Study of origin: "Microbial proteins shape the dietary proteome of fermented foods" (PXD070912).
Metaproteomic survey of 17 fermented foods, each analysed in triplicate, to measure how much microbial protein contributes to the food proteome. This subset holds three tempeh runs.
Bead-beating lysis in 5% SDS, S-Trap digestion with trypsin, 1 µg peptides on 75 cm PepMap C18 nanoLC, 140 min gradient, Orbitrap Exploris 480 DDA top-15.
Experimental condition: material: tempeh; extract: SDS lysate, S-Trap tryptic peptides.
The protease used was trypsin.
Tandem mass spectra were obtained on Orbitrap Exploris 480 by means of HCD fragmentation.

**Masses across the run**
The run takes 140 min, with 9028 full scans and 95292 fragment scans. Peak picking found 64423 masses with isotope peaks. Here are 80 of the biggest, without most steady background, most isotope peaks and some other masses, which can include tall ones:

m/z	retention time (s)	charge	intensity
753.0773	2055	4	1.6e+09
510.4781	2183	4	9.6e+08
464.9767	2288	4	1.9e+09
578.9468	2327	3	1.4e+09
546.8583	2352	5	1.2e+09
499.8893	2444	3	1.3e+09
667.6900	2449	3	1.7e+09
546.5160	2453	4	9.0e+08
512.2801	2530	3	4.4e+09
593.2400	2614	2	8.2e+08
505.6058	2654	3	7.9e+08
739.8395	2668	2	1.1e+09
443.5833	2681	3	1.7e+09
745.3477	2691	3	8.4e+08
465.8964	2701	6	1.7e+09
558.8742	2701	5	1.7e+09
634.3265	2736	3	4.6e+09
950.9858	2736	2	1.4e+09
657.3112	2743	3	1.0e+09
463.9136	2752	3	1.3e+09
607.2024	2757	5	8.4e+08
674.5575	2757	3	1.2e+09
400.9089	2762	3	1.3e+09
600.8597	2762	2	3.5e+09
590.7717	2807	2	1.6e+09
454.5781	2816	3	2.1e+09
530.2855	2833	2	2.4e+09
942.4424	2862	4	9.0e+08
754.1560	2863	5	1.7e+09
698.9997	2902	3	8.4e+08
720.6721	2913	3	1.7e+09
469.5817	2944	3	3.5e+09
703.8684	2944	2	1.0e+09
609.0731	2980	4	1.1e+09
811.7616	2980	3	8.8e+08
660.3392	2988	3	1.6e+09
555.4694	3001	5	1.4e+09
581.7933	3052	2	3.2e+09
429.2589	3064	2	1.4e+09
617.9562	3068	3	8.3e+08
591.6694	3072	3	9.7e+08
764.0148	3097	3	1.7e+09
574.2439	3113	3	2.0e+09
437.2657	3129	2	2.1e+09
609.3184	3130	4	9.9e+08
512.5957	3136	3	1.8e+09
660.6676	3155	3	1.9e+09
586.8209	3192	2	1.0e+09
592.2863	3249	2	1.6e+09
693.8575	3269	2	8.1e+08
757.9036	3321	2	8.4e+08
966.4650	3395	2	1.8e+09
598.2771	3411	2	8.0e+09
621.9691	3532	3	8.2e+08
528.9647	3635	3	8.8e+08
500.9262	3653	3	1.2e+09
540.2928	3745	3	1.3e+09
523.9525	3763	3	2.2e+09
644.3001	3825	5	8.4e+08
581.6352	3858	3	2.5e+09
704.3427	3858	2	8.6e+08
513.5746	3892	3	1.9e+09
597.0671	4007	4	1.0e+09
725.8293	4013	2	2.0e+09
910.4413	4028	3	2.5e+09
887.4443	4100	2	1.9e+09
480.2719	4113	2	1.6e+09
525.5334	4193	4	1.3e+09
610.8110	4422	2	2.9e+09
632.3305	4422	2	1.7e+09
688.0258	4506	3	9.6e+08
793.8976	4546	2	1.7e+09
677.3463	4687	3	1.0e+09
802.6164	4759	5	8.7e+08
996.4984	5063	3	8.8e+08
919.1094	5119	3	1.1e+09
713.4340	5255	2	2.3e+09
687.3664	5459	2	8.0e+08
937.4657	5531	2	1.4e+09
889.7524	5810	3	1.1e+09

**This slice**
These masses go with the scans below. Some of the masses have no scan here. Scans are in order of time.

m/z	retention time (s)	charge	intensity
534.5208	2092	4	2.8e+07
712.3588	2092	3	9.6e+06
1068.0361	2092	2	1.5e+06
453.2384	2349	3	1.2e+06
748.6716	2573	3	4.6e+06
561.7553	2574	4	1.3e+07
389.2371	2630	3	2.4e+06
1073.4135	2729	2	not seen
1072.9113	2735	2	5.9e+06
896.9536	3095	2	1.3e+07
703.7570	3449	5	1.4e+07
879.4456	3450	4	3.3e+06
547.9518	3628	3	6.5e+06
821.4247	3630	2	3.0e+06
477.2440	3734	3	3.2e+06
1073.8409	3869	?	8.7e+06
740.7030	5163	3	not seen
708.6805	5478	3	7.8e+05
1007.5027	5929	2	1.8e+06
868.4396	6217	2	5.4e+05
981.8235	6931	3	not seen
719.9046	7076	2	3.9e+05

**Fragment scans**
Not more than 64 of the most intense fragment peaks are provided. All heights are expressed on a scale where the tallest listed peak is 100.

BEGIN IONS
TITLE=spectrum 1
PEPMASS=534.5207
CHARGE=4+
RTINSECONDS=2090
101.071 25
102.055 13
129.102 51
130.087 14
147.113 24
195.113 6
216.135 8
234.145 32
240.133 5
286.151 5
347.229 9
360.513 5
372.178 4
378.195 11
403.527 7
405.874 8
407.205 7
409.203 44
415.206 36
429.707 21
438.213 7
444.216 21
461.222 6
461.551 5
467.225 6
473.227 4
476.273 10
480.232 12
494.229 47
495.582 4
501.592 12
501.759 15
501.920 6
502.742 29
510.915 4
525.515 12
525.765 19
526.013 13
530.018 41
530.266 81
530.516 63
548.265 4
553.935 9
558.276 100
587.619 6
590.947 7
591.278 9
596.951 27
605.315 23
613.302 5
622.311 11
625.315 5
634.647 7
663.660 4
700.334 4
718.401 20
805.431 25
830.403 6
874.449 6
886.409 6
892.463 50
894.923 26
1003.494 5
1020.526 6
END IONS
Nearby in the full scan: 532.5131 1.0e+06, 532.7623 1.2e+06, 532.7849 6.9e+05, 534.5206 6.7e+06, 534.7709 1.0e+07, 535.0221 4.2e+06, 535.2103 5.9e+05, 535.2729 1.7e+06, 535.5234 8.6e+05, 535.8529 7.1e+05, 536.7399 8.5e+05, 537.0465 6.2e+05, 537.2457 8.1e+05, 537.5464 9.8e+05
Peptide: RREETGEEKQSSLEEISK
ID confidence: firm, 99%
Fragment matches: 147.113 (y1); 234.145 (y2); 347.229 (y3); 476.273 (y4); 605.315 (y5); 718.401 (y6); 805.431 (y7); 892.463 (y8); 1020.526 (y9); 286.151 (b4^2+); 429.707 (b7^2+); 494.229 (b8^2+); 558.276 (b9^2+); 622.311 (b10^2+); 415.206 (b10^3+); 444.216 (b11^3+); 473.227 (b12^3+); 830.403 (b14^2+); 553.935 (b14^3+); 894.923 (b15^2+); 596.951 (b15^3+); 634.647 (b16^3+); 663.660 (b17^3+); 129.102 (y1-18); 130.087 (y1-17); 216.135 (y2-18); 874.449 (y8-18); 1003.494 (y9-17); 501.759 (y9-18^2+); 613.302 (b10-18^2+); 700.334 (b12-18^2+); 886.409 (b15-17^2+); 530.018 (prec-18^4+); 530.266 (prec-17^4+); 372.178 (int LEE); 101.071 (imm Q); 102.055 (imm E); 530.516 (prec-17^4+ 13C)

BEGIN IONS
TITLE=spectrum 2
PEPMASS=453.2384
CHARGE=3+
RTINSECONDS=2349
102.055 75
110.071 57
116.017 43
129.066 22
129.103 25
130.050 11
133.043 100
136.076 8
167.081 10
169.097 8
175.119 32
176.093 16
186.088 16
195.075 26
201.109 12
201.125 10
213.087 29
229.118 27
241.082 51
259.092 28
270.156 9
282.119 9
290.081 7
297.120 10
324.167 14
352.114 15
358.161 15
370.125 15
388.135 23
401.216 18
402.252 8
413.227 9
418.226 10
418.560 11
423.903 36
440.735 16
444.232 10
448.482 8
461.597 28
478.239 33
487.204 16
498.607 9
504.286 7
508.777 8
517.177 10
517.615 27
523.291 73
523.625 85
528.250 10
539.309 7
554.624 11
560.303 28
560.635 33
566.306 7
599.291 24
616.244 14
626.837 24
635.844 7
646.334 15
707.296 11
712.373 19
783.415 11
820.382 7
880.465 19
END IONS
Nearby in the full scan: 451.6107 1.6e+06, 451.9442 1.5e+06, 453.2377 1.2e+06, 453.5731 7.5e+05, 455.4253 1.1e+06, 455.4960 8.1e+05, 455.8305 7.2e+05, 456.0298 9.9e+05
Peptide: HGSPVPALADHTR
ID confidence: firm, 99%
Fragment matches: 175.119 (y1); 413.227 (y3); 528.250 (y4); 599.291 (y5); 712.373 (y6); 783.415 (y7); 880.465 (y8); 440.735 (y8^2+); 282.119 (b3); 478.239 (b5); 646.334 (b7); 110.071 (imm H)

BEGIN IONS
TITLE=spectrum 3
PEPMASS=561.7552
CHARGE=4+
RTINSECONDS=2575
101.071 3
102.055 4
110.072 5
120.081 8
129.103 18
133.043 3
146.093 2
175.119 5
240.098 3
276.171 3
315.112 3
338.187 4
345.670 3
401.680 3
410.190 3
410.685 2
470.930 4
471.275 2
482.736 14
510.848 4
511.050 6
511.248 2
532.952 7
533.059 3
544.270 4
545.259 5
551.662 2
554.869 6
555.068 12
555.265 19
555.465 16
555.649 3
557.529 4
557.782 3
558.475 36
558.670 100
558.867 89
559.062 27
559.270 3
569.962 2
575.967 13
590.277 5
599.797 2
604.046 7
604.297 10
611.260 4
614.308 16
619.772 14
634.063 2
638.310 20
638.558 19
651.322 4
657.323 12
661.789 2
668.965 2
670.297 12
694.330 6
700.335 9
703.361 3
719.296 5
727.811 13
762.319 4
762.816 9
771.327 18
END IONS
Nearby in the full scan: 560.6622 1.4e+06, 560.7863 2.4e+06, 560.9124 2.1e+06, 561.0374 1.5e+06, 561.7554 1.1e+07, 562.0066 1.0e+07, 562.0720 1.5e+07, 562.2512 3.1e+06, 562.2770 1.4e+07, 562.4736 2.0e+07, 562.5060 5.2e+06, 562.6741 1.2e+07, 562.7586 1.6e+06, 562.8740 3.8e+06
Peptide: FKGPC(cam)LSDTNC(cam)GSVC(cam)RTER
ID confidence: firm, 99%
Fragment matches: 175.119 (y1); 482.736 (y8^2+); 619.772 (y10^2+); 670.297 (y11^2+); 727.811 (y12^2+); 771.327 (y13^2+); 276.171 (b2); 590.277 (b5); 703.361 (b6); 611.260 (y10-17^2+); 661.789 (y11-17^2+); 719.296 (y12-17^2+); 762.816 (y13-17^2+); 102.055 (imm E); 120.081 (imm F); 133.043 (imm C(cam))

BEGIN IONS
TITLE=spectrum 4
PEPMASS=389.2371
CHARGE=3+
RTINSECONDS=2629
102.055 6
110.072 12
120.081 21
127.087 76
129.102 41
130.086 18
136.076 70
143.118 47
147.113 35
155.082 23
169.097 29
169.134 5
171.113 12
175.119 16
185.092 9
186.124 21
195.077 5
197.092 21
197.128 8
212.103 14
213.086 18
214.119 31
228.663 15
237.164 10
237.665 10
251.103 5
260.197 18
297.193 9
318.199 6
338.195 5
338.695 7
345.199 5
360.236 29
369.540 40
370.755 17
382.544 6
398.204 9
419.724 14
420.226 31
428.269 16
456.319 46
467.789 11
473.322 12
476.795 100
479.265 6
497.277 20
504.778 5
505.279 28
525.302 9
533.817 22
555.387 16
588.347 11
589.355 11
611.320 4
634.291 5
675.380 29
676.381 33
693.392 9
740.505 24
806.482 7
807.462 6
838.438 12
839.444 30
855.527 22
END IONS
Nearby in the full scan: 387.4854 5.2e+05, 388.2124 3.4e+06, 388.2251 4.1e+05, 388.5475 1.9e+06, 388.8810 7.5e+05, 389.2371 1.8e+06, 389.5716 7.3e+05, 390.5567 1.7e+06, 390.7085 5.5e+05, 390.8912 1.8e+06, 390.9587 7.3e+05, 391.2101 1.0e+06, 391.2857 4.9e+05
Peptide: VNPDGKVPVIK
ID confidence: firm, 99%
Fragment matches: 147.113 (y1); 260.197 (y2); 456.319 (y4); 228.663 (y4^2+); 555.387 (y5); 740.505 (y7); 370.755 (y7^2+); 855.527 (y8); 428.269 (y8^2+); 476.795 (y9^2+); 318.199 (y9^3+); 533.817 (y10^2+); 214.119 (b2); 611.320 (b6); 129.102 (y1-18); 130.086 (y1-17); 467.789 (y9-18^2+); 525.302 (y10-17^2+); 197.092 (b2-17); 186.124 (a2); 398.204 (int PDGK)

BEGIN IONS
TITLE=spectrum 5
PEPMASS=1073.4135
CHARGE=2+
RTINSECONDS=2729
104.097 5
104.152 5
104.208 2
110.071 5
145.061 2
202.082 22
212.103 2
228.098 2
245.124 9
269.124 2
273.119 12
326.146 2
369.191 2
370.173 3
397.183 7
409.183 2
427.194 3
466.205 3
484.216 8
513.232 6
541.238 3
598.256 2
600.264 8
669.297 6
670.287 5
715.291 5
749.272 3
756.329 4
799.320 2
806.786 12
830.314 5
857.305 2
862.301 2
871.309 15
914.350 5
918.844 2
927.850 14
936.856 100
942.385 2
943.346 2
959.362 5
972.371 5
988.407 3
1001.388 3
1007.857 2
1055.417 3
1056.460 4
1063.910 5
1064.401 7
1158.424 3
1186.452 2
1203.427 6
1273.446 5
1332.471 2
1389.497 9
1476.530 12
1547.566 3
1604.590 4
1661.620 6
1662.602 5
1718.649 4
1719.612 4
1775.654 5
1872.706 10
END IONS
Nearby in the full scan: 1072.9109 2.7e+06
Peptide: SGGAPGGGGASGEEDEDDSHDEL selected as M+1
ID confidence: firm, 99%
Fragment matches: 513.232 (y4); 600.264 (y5); 715.291 (y6); 830.314 (y7); 959.362 (y8); 1203.427 (y10); 1332.471 (y11); 1389.497 (y12); 1476.530 (y13); 1547.566 (y14); 1604.590 (y15); 1661.620 (y16); 1775.654 (y18); 1872.706 (y19); 936.856 (y19^2+); 972.371 (y20^2+); 145.061 (b2); 202.082 (b3); 273.119 (b4); 370.173 (b5); 427.194 (b6); 484.216 (b7); 541.238 (b8); 598.256 (b9); 669.297 (b10); 756.329 (b11); 942.385 (b13); 927.850 (y19-18^2+); 409.183 (b6-18); 466.205 (b7-18); 245.124 (a4); 1063.910 (prec-18^2+); 1064.401 (prec-17^2+); 212.103 (int PGG); 269.124 (int PGGG); 326.146 (int PGGGG); 397.183 (int PGGGGA); 110.071 (imm H)

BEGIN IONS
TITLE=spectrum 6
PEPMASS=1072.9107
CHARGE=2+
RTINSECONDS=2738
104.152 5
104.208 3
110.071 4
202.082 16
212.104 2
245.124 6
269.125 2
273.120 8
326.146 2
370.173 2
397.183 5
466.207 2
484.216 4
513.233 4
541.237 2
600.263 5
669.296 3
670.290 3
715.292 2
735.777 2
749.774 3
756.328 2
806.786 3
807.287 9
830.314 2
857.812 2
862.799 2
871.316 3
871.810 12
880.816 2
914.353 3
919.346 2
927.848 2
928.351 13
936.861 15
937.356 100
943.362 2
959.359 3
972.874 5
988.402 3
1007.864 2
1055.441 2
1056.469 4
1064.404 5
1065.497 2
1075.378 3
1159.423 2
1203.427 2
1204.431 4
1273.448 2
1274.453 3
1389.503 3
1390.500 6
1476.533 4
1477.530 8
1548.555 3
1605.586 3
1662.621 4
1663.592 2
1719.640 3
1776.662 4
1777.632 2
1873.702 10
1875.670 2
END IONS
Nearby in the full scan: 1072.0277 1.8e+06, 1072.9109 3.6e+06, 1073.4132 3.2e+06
Peptide: SGGAPGGGGASGEEDEDDSHDEL
ID confidence: firm, 99%
Fragment matches: 513.233 (y4); 600.263 (y5); 715.292 (y6); 830.314 (y7); 959.359 (y8); 1203.427 (y10); 1389.503 (y12); 1476.533 (y13); 936.861 (y19^2+); 202.082 (b3); 273.120 (b4); 370.173 (b5); 484.216 (b7); 541.237 (b8); 669.296 (b10); 756.328 (b11); 927.848 (y19-18^2+); 466.207 (b7-18); 245.124 (a4); 1064.404 (prec-17^2+); 212.104 (int PGG); 269.125 (int PGGG); 326.146 (int PGGGG); 397.183 (int PGGGGA); 110.071 (imm H); 1204.431 (y10 13C)

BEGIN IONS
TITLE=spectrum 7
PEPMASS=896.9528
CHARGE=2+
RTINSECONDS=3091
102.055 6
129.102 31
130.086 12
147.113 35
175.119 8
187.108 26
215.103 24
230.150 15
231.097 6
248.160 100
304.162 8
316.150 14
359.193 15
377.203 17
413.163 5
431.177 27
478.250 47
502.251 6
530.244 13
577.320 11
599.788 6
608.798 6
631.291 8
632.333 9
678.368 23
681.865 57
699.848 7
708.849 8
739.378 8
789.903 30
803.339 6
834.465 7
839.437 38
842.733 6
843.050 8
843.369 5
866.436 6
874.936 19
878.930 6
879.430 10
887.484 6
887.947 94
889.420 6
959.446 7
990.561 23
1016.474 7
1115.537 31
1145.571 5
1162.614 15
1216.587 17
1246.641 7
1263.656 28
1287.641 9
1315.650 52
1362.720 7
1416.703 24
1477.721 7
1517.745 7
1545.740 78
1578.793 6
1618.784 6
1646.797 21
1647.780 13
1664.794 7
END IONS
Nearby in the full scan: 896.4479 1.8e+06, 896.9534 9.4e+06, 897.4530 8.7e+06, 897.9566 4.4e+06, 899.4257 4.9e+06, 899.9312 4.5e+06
Peptide: DVTDVTGDRGVTVTETK
ID confidence: firm, 99%
Fragment matches: 147.113 (y1); 248.160 (y2); 377.203 (y3); 478.250 (y4); 577.320 (y5); 678.368 (y6); 834.465 (y8); 990.561 (y9); 1162.614 (y11); 1263.656 (y12); 632.333 (y12^2+); 1362.720 (y13); 681.865 (y13^2+); 739.378 (y14^2+); 1578.793 (y15); 789.903 (y15^2+); 839.437 (y16^2+); 215.103 (b2); 316.150 (b3); 431.177 (b4); 530.244 (b5); 631.291 (b6); 803.339 (b8); 959.446 (b9); 1016.474 (b10); 1115.537 (b11); 1216.587 (b12); 608.798 (b12^2+); 1315.650 (b13); 1416.703 (b14); 708.849 (b14^2+); 1545.740 (b15); 1646.797 (b16); 129.102 (y1-18); 130.086 (y1-17); 230.150 (y2-18); 359.193 (y3-18); 1145.571 (y11-17); 1246.641 (y12-17); 413.163 (b4-18); 599.788 (b12-18^2+); 699.848 (b14-18^2+); 187.108 (a2); 502.251 (a5); 1517.745 (a15); 1618.784 (a16); 887.947 (prec-18^2+); 231.097 (int TE); 102.055 (imm E)

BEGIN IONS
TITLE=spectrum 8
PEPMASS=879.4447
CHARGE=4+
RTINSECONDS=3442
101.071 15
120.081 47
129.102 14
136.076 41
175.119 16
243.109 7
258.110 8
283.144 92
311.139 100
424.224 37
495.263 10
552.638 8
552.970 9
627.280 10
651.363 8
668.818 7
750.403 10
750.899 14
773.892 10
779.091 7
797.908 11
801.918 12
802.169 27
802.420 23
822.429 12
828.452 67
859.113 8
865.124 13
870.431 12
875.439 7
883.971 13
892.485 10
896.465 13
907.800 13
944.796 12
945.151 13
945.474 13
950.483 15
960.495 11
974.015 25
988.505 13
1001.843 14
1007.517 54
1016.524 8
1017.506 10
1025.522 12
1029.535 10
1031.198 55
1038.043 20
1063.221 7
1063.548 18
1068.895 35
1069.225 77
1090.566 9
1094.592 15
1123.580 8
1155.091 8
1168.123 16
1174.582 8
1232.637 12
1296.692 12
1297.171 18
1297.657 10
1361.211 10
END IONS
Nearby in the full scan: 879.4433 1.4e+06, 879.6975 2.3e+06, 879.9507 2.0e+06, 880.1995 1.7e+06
Peptide: FYLAGNQEQEFLQYQPQKQQGGTQSQKGKR
ID confidence: firm, 99%
Fragment matches: 175.119 (y1); 828.452 (y15^2+); 552.638 (y15^3+); 892.485 (y16^2+); 974.015 (y17^2+); 1038.043 (y18^2+); 1094.592 (y19^2+); 1168.123 (y20^2+); 779.091 (y20^3+); 1232.637 (y21^2+); 1296.692 (y22^2+); 1361.211 (y23^2+); 907.800 (y23^3+); 950.483 (y24^3+); 988.505 (y25^3+); 1007.517 (y26^3+); 1031.198 (y27^3+); 1068.895 (y28^3+); 801.918 (y28^4+); 311.139 (b2); 424.224 (b3); 495.263 (b4); 1029.535 (y10-17); 883.971 (y16-17^2+); 283.144 (a2); 243.109 (int NQ); 258.110 (int QE); 101.071 (imm Q); 120.081 (imm F); 136.076 (imm Y); 552.970 (y15^3+ 13C); 802.169 (y28^4+ 13C); 802.420 (y28^4+ 13C2); 1069.225 (y28^3+ 13C)

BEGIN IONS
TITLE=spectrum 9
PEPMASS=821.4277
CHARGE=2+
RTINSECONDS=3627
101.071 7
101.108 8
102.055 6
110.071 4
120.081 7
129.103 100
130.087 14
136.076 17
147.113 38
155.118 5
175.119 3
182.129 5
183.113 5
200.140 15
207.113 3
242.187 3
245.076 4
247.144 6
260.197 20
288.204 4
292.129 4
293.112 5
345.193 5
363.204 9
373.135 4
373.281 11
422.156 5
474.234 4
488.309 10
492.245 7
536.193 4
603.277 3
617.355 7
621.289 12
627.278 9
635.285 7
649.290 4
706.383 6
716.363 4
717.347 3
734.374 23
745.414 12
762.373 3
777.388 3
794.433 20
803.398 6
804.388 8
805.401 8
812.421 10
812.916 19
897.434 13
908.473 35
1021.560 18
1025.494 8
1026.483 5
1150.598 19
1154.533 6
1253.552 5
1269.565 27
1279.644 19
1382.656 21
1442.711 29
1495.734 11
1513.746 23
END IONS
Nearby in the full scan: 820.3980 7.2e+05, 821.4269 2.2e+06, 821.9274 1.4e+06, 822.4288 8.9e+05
Peptide: KAYEEIYQEDLIK
ID confidence: firm, 99%
Fragment matches: 147.113 (y1); 260.197 (y2); 373.281 (y3); 488.309 (y4); 617.355 (y5); 745.414 (y6); 908.473 (y7); 1021.560 (y8); 1150.598 (y9); 1279.644 (y10); 1442.711 (y11); 1513.746 (y12); 200.140 (b2); 363.204 (b3); 492.245 (b4); 621.289 (b5); 734.374 (b6); 897.434 (b7); 1025.494 (b8); 1154.533 (b9); 1269.565 (b10); 635.285 (b10^2+); 1382.656 (b11); 1495.734 (b12); 129.103 (y1-18); 130.087 (y1-17); 242.187 (y2-18); 182.129 (b2-18); 183.113 (b2-17); 345.193 (b3-18); 474.234 (b4-18); 603.277 (b5-18); 716.363 (b6-18); 717.347 (b6-17); 101.108 (a1); 812.421 (prec-18^2+); 812.916 (prec-17^2+); 245.076 (int ED); 292.129 (int YQ); 293.112 (int YE); 373.135 (int QED); 422.156 (int YEE); 101.071 (imm Q); 102.055 (imm E); 136.076 (imm Y)

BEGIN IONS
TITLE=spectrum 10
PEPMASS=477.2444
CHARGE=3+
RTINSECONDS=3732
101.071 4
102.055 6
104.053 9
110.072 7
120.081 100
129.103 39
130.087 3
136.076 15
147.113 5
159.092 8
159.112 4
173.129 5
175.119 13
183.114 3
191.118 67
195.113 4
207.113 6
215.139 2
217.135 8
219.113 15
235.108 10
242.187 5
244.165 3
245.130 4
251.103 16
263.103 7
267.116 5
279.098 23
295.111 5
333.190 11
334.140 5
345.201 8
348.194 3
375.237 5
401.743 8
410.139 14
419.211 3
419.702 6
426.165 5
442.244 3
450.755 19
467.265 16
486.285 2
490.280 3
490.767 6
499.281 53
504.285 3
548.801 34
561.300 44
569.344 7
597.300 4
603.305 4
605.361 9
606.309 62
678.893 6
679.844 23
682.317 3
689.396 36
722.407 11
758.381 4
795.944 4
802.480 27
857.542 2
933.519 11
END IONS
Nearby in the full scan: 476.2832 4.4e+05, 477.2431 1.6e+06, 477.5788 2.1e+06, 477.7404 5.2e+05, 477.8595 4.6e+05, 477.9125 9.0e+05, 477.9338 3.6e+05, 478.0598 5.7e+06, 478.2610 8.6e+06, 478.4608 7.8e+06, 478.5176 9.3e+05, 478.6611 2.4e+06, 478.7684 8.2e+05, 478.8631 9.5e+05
Peptide: AFDYMLKGESIR
ID confidence: firm, 99%
Fragment matches: 175.119 (y1); 375.237 (y3); 561.300 (y5); 689.396 (y6); 345.201 (y6^2+); 802.480 (y7); 401.743 (y7^2+); 933.519 (y8); 467.265 (y8^2+); 548.801 (y9^2+); 606.309 (y10^2+); 679.844 (y11^2+); 219.113 (b2); 334.140 (b3); 597.300 (y10-18^2+); 191.118 (a2); 235.108 (int FD-28); 242.187 (int LK); 251.103 (int DY-28); 263.103 (int FD); 267.116 (int YM-28); 279.098 (int DY); 295.111 (int YM); 410.139 (int DYM); 426.165 (int FDY); 102.055 (imm E); 104.053 (imm M); 120.081 (imm F); 136.076 (imm Y)

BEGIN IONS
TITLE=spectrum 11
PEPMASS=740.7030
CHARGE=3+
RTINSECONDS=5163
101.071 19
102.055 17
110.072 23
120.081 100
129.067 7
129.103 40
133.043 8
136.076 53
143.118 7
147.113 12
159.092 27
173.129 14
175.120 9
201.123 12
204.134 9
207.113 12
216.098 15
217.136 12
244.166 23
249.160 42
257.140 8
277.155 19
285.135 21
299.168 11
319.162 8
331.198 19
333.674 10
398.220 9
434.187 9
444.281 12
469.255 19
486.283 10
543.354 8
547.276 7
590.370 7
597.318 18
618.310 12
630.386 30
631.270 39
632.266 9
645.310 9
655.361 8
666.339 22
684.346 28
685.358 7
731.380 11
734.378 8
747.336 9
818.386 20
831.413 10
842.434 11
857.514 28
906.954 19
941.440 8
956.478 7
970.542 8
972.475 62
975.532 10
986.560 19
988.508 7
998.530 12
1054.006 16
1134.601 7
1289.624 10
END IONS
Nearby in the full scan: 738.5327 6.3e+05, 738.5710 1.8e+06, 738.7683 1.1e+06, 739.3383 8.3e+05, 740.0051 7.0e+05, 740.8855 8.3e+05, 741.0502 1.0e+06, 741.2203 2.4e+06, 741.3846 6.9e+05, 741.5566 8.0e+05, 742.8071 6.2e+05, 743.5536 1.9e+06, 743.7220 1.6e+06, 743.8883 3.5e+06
Peptide: LYMEARPLEEGLAEAIDDGK
ID confidence: firm, 99%
Fragment matches: 147.113 (y1); 204.134 (y2); 319.162 (y3); 434.187 (y4); 547.276 (y5); 618.310 (y6); 818.386 (y8); 842.434 (y16^2+); 906.954 (y17^2+); 972.475 (y18^2+); 1054.006 (y19^2+); 277.155 (b2); 1289.624 (b11); 645.310 (b11^2+); 129.103 (y1-18); 249.160 (a2); 102.055 (imm E); 136.076 (imm Y)
Probable second peptide in the scan: HFLAQSFNTNEDIAEKLQSPDDERKQIVTVEGGLSVISPK [z=6] - 244.166 (y2); 285.135 (b2); 331.198 (y3); 398.220 (b3); 444.281 (y4); 469.255 (b4); 543.354 (y5); 597.318 (b5); 630.386 (y6); 684.346 (b6); 831.413 (b7); 857.514 (y9); 986.560 (y10)

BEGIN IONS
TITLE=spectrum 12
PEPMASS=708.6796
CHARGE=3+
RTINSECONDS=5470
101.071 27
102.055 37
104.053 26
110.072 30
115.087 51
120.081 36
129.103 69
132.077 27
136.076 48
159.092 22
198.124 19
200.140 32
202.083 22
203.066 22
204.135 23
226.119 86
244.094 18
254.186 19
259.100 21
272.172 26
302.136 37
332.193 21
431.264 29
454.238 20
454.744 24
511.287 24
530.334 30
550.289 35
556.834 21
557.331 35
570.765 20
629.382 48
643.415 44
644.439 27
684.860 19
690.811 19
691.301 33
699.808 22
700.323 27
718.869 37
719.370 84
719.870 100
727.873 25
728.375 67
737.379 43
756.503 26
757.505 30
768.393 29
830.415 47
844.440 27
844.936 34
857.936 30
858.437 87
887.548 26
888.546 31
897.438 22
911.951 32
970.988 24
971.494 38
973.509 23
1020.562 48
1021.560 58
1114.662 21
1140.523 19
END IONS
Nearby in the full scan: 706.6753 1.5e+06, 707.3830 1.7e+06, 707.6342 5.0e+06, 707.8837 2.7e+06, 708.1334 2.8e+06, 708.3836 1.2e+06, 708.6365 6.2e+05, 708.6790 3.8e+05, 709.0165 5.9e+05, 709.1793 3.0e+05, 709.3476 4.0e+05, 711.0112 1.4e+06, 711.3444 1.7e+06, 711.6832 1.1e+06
Peptide: SDVYWWDAKDQTPLFPR
ID confidence: good, 90%
Fragment matches: 272.172 (y2); 629.382 (y5); 973.509 (y8); 737.379 (y12^2+); 830.415 (y13^2+); 911.951 (y14^2+); 203.066 (b2); 302.136 (b3); 728.375 (y12-18^2+); 101.071 (imm Q); 120.081 (imm F); 136.076 (imm Y); 159.092 (imm W)

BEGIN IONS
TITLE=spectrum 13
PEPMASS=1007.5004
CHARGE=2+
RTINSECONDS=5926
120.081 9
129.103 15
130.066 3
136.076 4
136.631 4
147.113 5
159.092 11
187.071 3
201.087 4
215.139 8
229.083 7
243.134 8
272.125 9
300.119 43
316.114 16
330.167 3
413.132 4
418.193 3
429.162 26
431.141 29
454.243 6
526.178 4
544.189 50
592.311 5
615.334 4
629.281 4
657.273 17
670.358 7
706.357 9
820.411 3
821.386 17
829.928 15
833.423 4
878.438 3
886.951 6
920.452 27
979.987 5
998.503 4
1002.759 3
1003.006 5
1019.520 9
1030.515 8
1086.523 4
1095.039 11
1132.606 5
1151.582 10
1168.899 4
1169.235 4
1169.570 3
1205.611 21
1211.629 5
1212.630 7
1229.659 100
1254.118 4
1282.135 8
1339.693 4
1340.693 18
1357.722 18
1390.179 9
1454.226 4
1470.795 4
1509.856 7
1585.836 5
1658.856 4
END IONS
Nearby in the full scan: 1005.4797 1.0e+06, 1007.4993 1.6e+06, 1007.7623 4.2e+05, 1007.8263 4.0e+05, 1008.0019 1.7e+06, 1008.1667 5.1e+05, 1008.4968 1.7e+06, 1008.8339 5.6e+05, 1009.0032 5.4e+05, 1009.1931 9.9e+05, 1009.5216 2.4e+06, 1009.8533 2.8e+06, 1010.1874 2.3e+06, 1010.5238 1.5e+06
Peptide: (ac)-ADAEDIQPLVVDNGTGMVK
ID confidence: firm, 99%
Fragment matches: 147.113 (y1); 592.311 (y6); 706.357 (y7); 821.386 (y8); 920.452 (y9); 1019.520 (y10); 1132.606 (y11); 1229.659 (y12); 615.334 (y12^2+); 1357.722 (y13); 1470.795 (y14); 1585.836 (y15); 229.083 (b2); 300.119 (b3); 429.162 (b4); 544.189 (b5); 657.273 (b6); 129.103 (y1-18); 1212.630 (y12-17); 1339.693 (y13-18); 1340.693 (y13-17); 670.358 (y13-18^2+); 526.178 (b5-18); 201.087 (a2); 272.125 (a3); 629.281 (a6); 187.071 (int DA); 316.114 (int DAE); 431.141 (int DAED)

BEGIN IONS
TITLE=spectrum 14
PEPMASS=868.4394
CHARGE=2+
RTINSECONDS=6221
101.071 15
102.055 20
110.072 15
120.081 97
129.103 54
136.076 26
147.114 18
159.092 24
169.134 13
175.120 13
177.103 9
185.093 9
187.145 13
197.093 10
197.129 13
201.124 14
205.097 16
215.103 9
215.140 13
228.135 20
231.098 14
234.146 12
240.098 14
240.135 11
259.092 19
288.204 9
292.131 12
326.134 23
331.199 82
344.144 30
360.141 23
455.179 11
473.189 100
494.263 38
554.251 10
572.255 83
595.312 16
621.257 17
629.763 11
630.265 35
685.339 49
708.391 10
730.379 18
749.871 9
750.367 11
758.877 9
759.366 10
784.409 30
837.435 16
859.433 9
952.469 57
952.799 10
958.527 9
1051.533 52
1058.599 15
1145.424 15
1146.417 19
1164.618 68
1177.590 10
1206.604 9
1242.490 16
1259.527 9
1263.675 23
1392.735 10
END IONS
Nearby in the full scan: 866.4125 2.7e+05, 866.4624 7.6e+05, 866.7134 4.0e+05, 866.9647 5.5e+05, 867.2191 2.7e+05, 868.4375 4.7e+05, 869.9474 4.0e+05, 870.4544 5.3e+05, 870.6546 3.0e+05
Peptide: (ac)-ATEEVLVDEITYPSK
ID confidence: firm, 99%
Fragment matches: 147.114 (y1); 234.146 (y2); 331.199 (y3); 494.263 (y4); 595.312 (y5); 708.391 (y6); 837.435 (y7); 952.469 (y8); 1051.533 (y9); 1164.618 (y10); 1263.675 (y11); 1392.735 (y12); 215.103 (b2); 344.144 (b3); 473.189 (b4); 572.255 (b5); 685.339 (b6); 784.409 (b7); 129.103 (y1-18); 197.093 (b2-18); 326.134 (b3-18); 455.179 (b4-18); 554.251 (b5-18); 859.433 (prec-18^2+); 185.093 (int PS); 187.145 (int IT-28); 197.129 (int IT-18); 215.140 (int IT); 231.098 (int TE); 259.092 (int EE); 360.141 (int TEE); 102.055 (imm E); 136.076 (imm Y)

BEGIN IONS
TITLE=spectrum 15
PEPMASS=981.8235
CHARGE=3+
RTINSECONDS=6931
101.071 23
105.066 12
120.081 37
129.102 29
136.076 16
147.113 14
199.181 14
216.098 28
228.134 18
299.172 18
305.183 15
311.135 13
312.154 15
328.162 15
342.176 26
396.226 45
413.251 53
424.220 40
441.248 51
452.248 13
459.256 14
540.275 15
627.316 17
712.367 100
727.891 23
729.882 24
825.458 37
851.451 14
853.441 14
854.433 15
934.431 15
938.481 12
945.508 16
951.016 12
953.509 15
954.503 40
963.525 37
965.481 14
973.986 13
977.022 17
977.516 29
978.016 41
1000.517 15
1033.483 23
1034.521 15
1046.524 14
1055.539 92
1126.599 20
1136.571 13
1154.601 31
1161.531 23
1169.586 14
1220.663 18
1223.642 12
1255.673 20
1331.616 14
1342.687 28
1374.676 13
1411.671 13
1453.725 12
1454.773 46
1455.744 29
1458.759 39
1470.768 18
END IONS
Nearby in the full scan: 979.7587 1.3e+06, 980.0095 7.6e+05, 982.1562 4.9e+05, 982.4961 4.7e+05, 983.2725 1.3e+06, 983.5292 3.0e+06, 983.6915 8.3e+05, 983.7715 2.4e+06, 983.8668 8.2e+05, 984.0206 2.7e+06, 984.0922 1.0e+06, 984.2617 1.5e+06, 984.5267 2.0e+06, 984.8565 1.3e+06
Peptide: GLNGVPDVVEC(cam)SFVQSTVTELPYFASK
ID confidence: firm, 98%
Fragment matches: 147.113 (y1); 305.183 (y3); 452.248 (y4); 712.367 (y6); 825.458 (y7); 954.503 (y8); 1055.539 (y9); 1154.601 (y10); 1255.673 (y11); 1342.687 (y12); 1470.768 (y13); 342.176 (b4); 441.248 (b5); 851.451 (b9); 129.102 (y1-18); 1453.725 (y13-17); 424.220 (b5-17); 413.251 (a5); 312.154 (int VPD); 101.071 (imm Q); 120.081 (imm F); 136.076 (imm Y)

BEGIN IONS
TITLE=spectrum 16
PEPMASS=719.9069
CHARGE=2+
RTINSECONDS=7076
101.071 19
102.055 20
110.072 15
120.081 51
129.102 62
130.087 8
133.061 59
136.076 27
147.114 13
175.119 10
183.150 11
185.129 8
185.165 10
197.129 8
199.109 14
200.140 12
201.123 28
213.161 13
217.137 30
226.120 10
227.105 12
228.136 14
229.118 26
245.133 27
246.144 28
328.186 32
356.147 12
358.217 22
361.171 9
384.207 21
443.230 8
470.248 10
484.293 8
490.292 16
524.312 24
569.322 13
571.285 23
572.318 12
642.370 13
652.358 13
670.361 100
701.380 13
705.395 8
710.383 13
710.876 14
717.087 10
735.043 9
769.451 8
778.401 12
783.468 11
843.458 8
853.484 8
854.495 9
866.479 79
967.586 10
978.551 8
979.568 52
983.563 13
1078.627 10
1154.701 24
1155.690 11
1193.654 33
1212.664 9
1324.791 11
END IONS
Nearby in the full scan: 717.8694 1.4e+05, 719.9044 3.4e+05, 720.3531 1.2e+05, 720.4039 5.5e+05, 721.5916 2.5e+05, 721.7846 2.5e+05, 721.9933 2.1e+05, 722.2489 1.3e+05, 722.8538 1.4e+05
Peptide: TPLMQVPVLVDLN
ID confidence: firm, 99%
Fragment matches: 133.061 (y1); 246.144 (y2); 361.171 (y3); 769.451 (y7); 199.109 (b2); 443.230 (b4); 571.285 (b5); 670.361 (b6); 866.479 (b8); 979.568 (b9); 1078.627 (b10); 1193.654 (b11); 228.136 (y2-18); 229.118 (y2-17); 978.551 (y9-18); 652.358 (b6-18); 328.186 (int LVD); 101.071 (imm Q)

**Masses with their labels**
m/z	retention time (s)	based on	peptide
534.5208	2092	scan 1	RREETGEEKQSSLEEISK
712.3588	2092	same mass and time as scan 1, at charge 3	RREETGEEKQSSLEEISK
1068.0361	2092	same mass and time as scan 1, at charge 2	RREETGEEKQSSLEEISK
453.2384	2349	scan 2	HGSPVPALADHTR
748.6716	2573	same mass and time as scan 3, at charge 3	FKGPC(cam)LSDTNC(cam)GSVC(cam)RTER
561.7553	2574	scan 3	FKGPC(cam)LSDTNC(cam)GSVC(cam)RTER
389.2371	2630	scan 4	VNPDGKVPVIK
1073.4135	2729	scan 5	SGGAPGGGGASGEEDEDDSHDEL selected as M+1
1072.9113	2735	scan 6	SGGAPGGGGASGEEDEDDSHDEL
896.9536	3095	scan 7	DVTDVTGDRGVTVTETK
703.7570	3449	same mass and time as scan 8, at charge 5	FYLAGNQEQEFLQYQPQKQQGGTQSQKGKR
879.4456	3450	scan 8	FYLAGNQEQEFLQYQPQKQQGGTQSQKGKR
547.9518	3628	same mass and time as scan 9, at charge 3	KAYEEIYQEDLIK
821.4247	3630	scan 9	KAYEEIYQEDLIK
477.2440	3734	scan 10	AFDYMLKGESIR
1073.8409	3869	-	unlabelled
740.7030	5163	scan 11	LYMEARPLEEGLAEAIDDGK
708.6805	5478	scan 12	SDVYWWDAKDQTPLFPR
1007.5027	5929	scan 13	(ac)-ADAEDIQPLVVDNGTGMVK
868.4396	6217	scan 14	(ac)-ATEEVLVDEITYPSK
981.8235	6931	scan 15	GLNGVPDVVEC(cam)SFVQSTVTELPYFASK
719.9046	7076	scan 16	TPLMQVPVLVDLN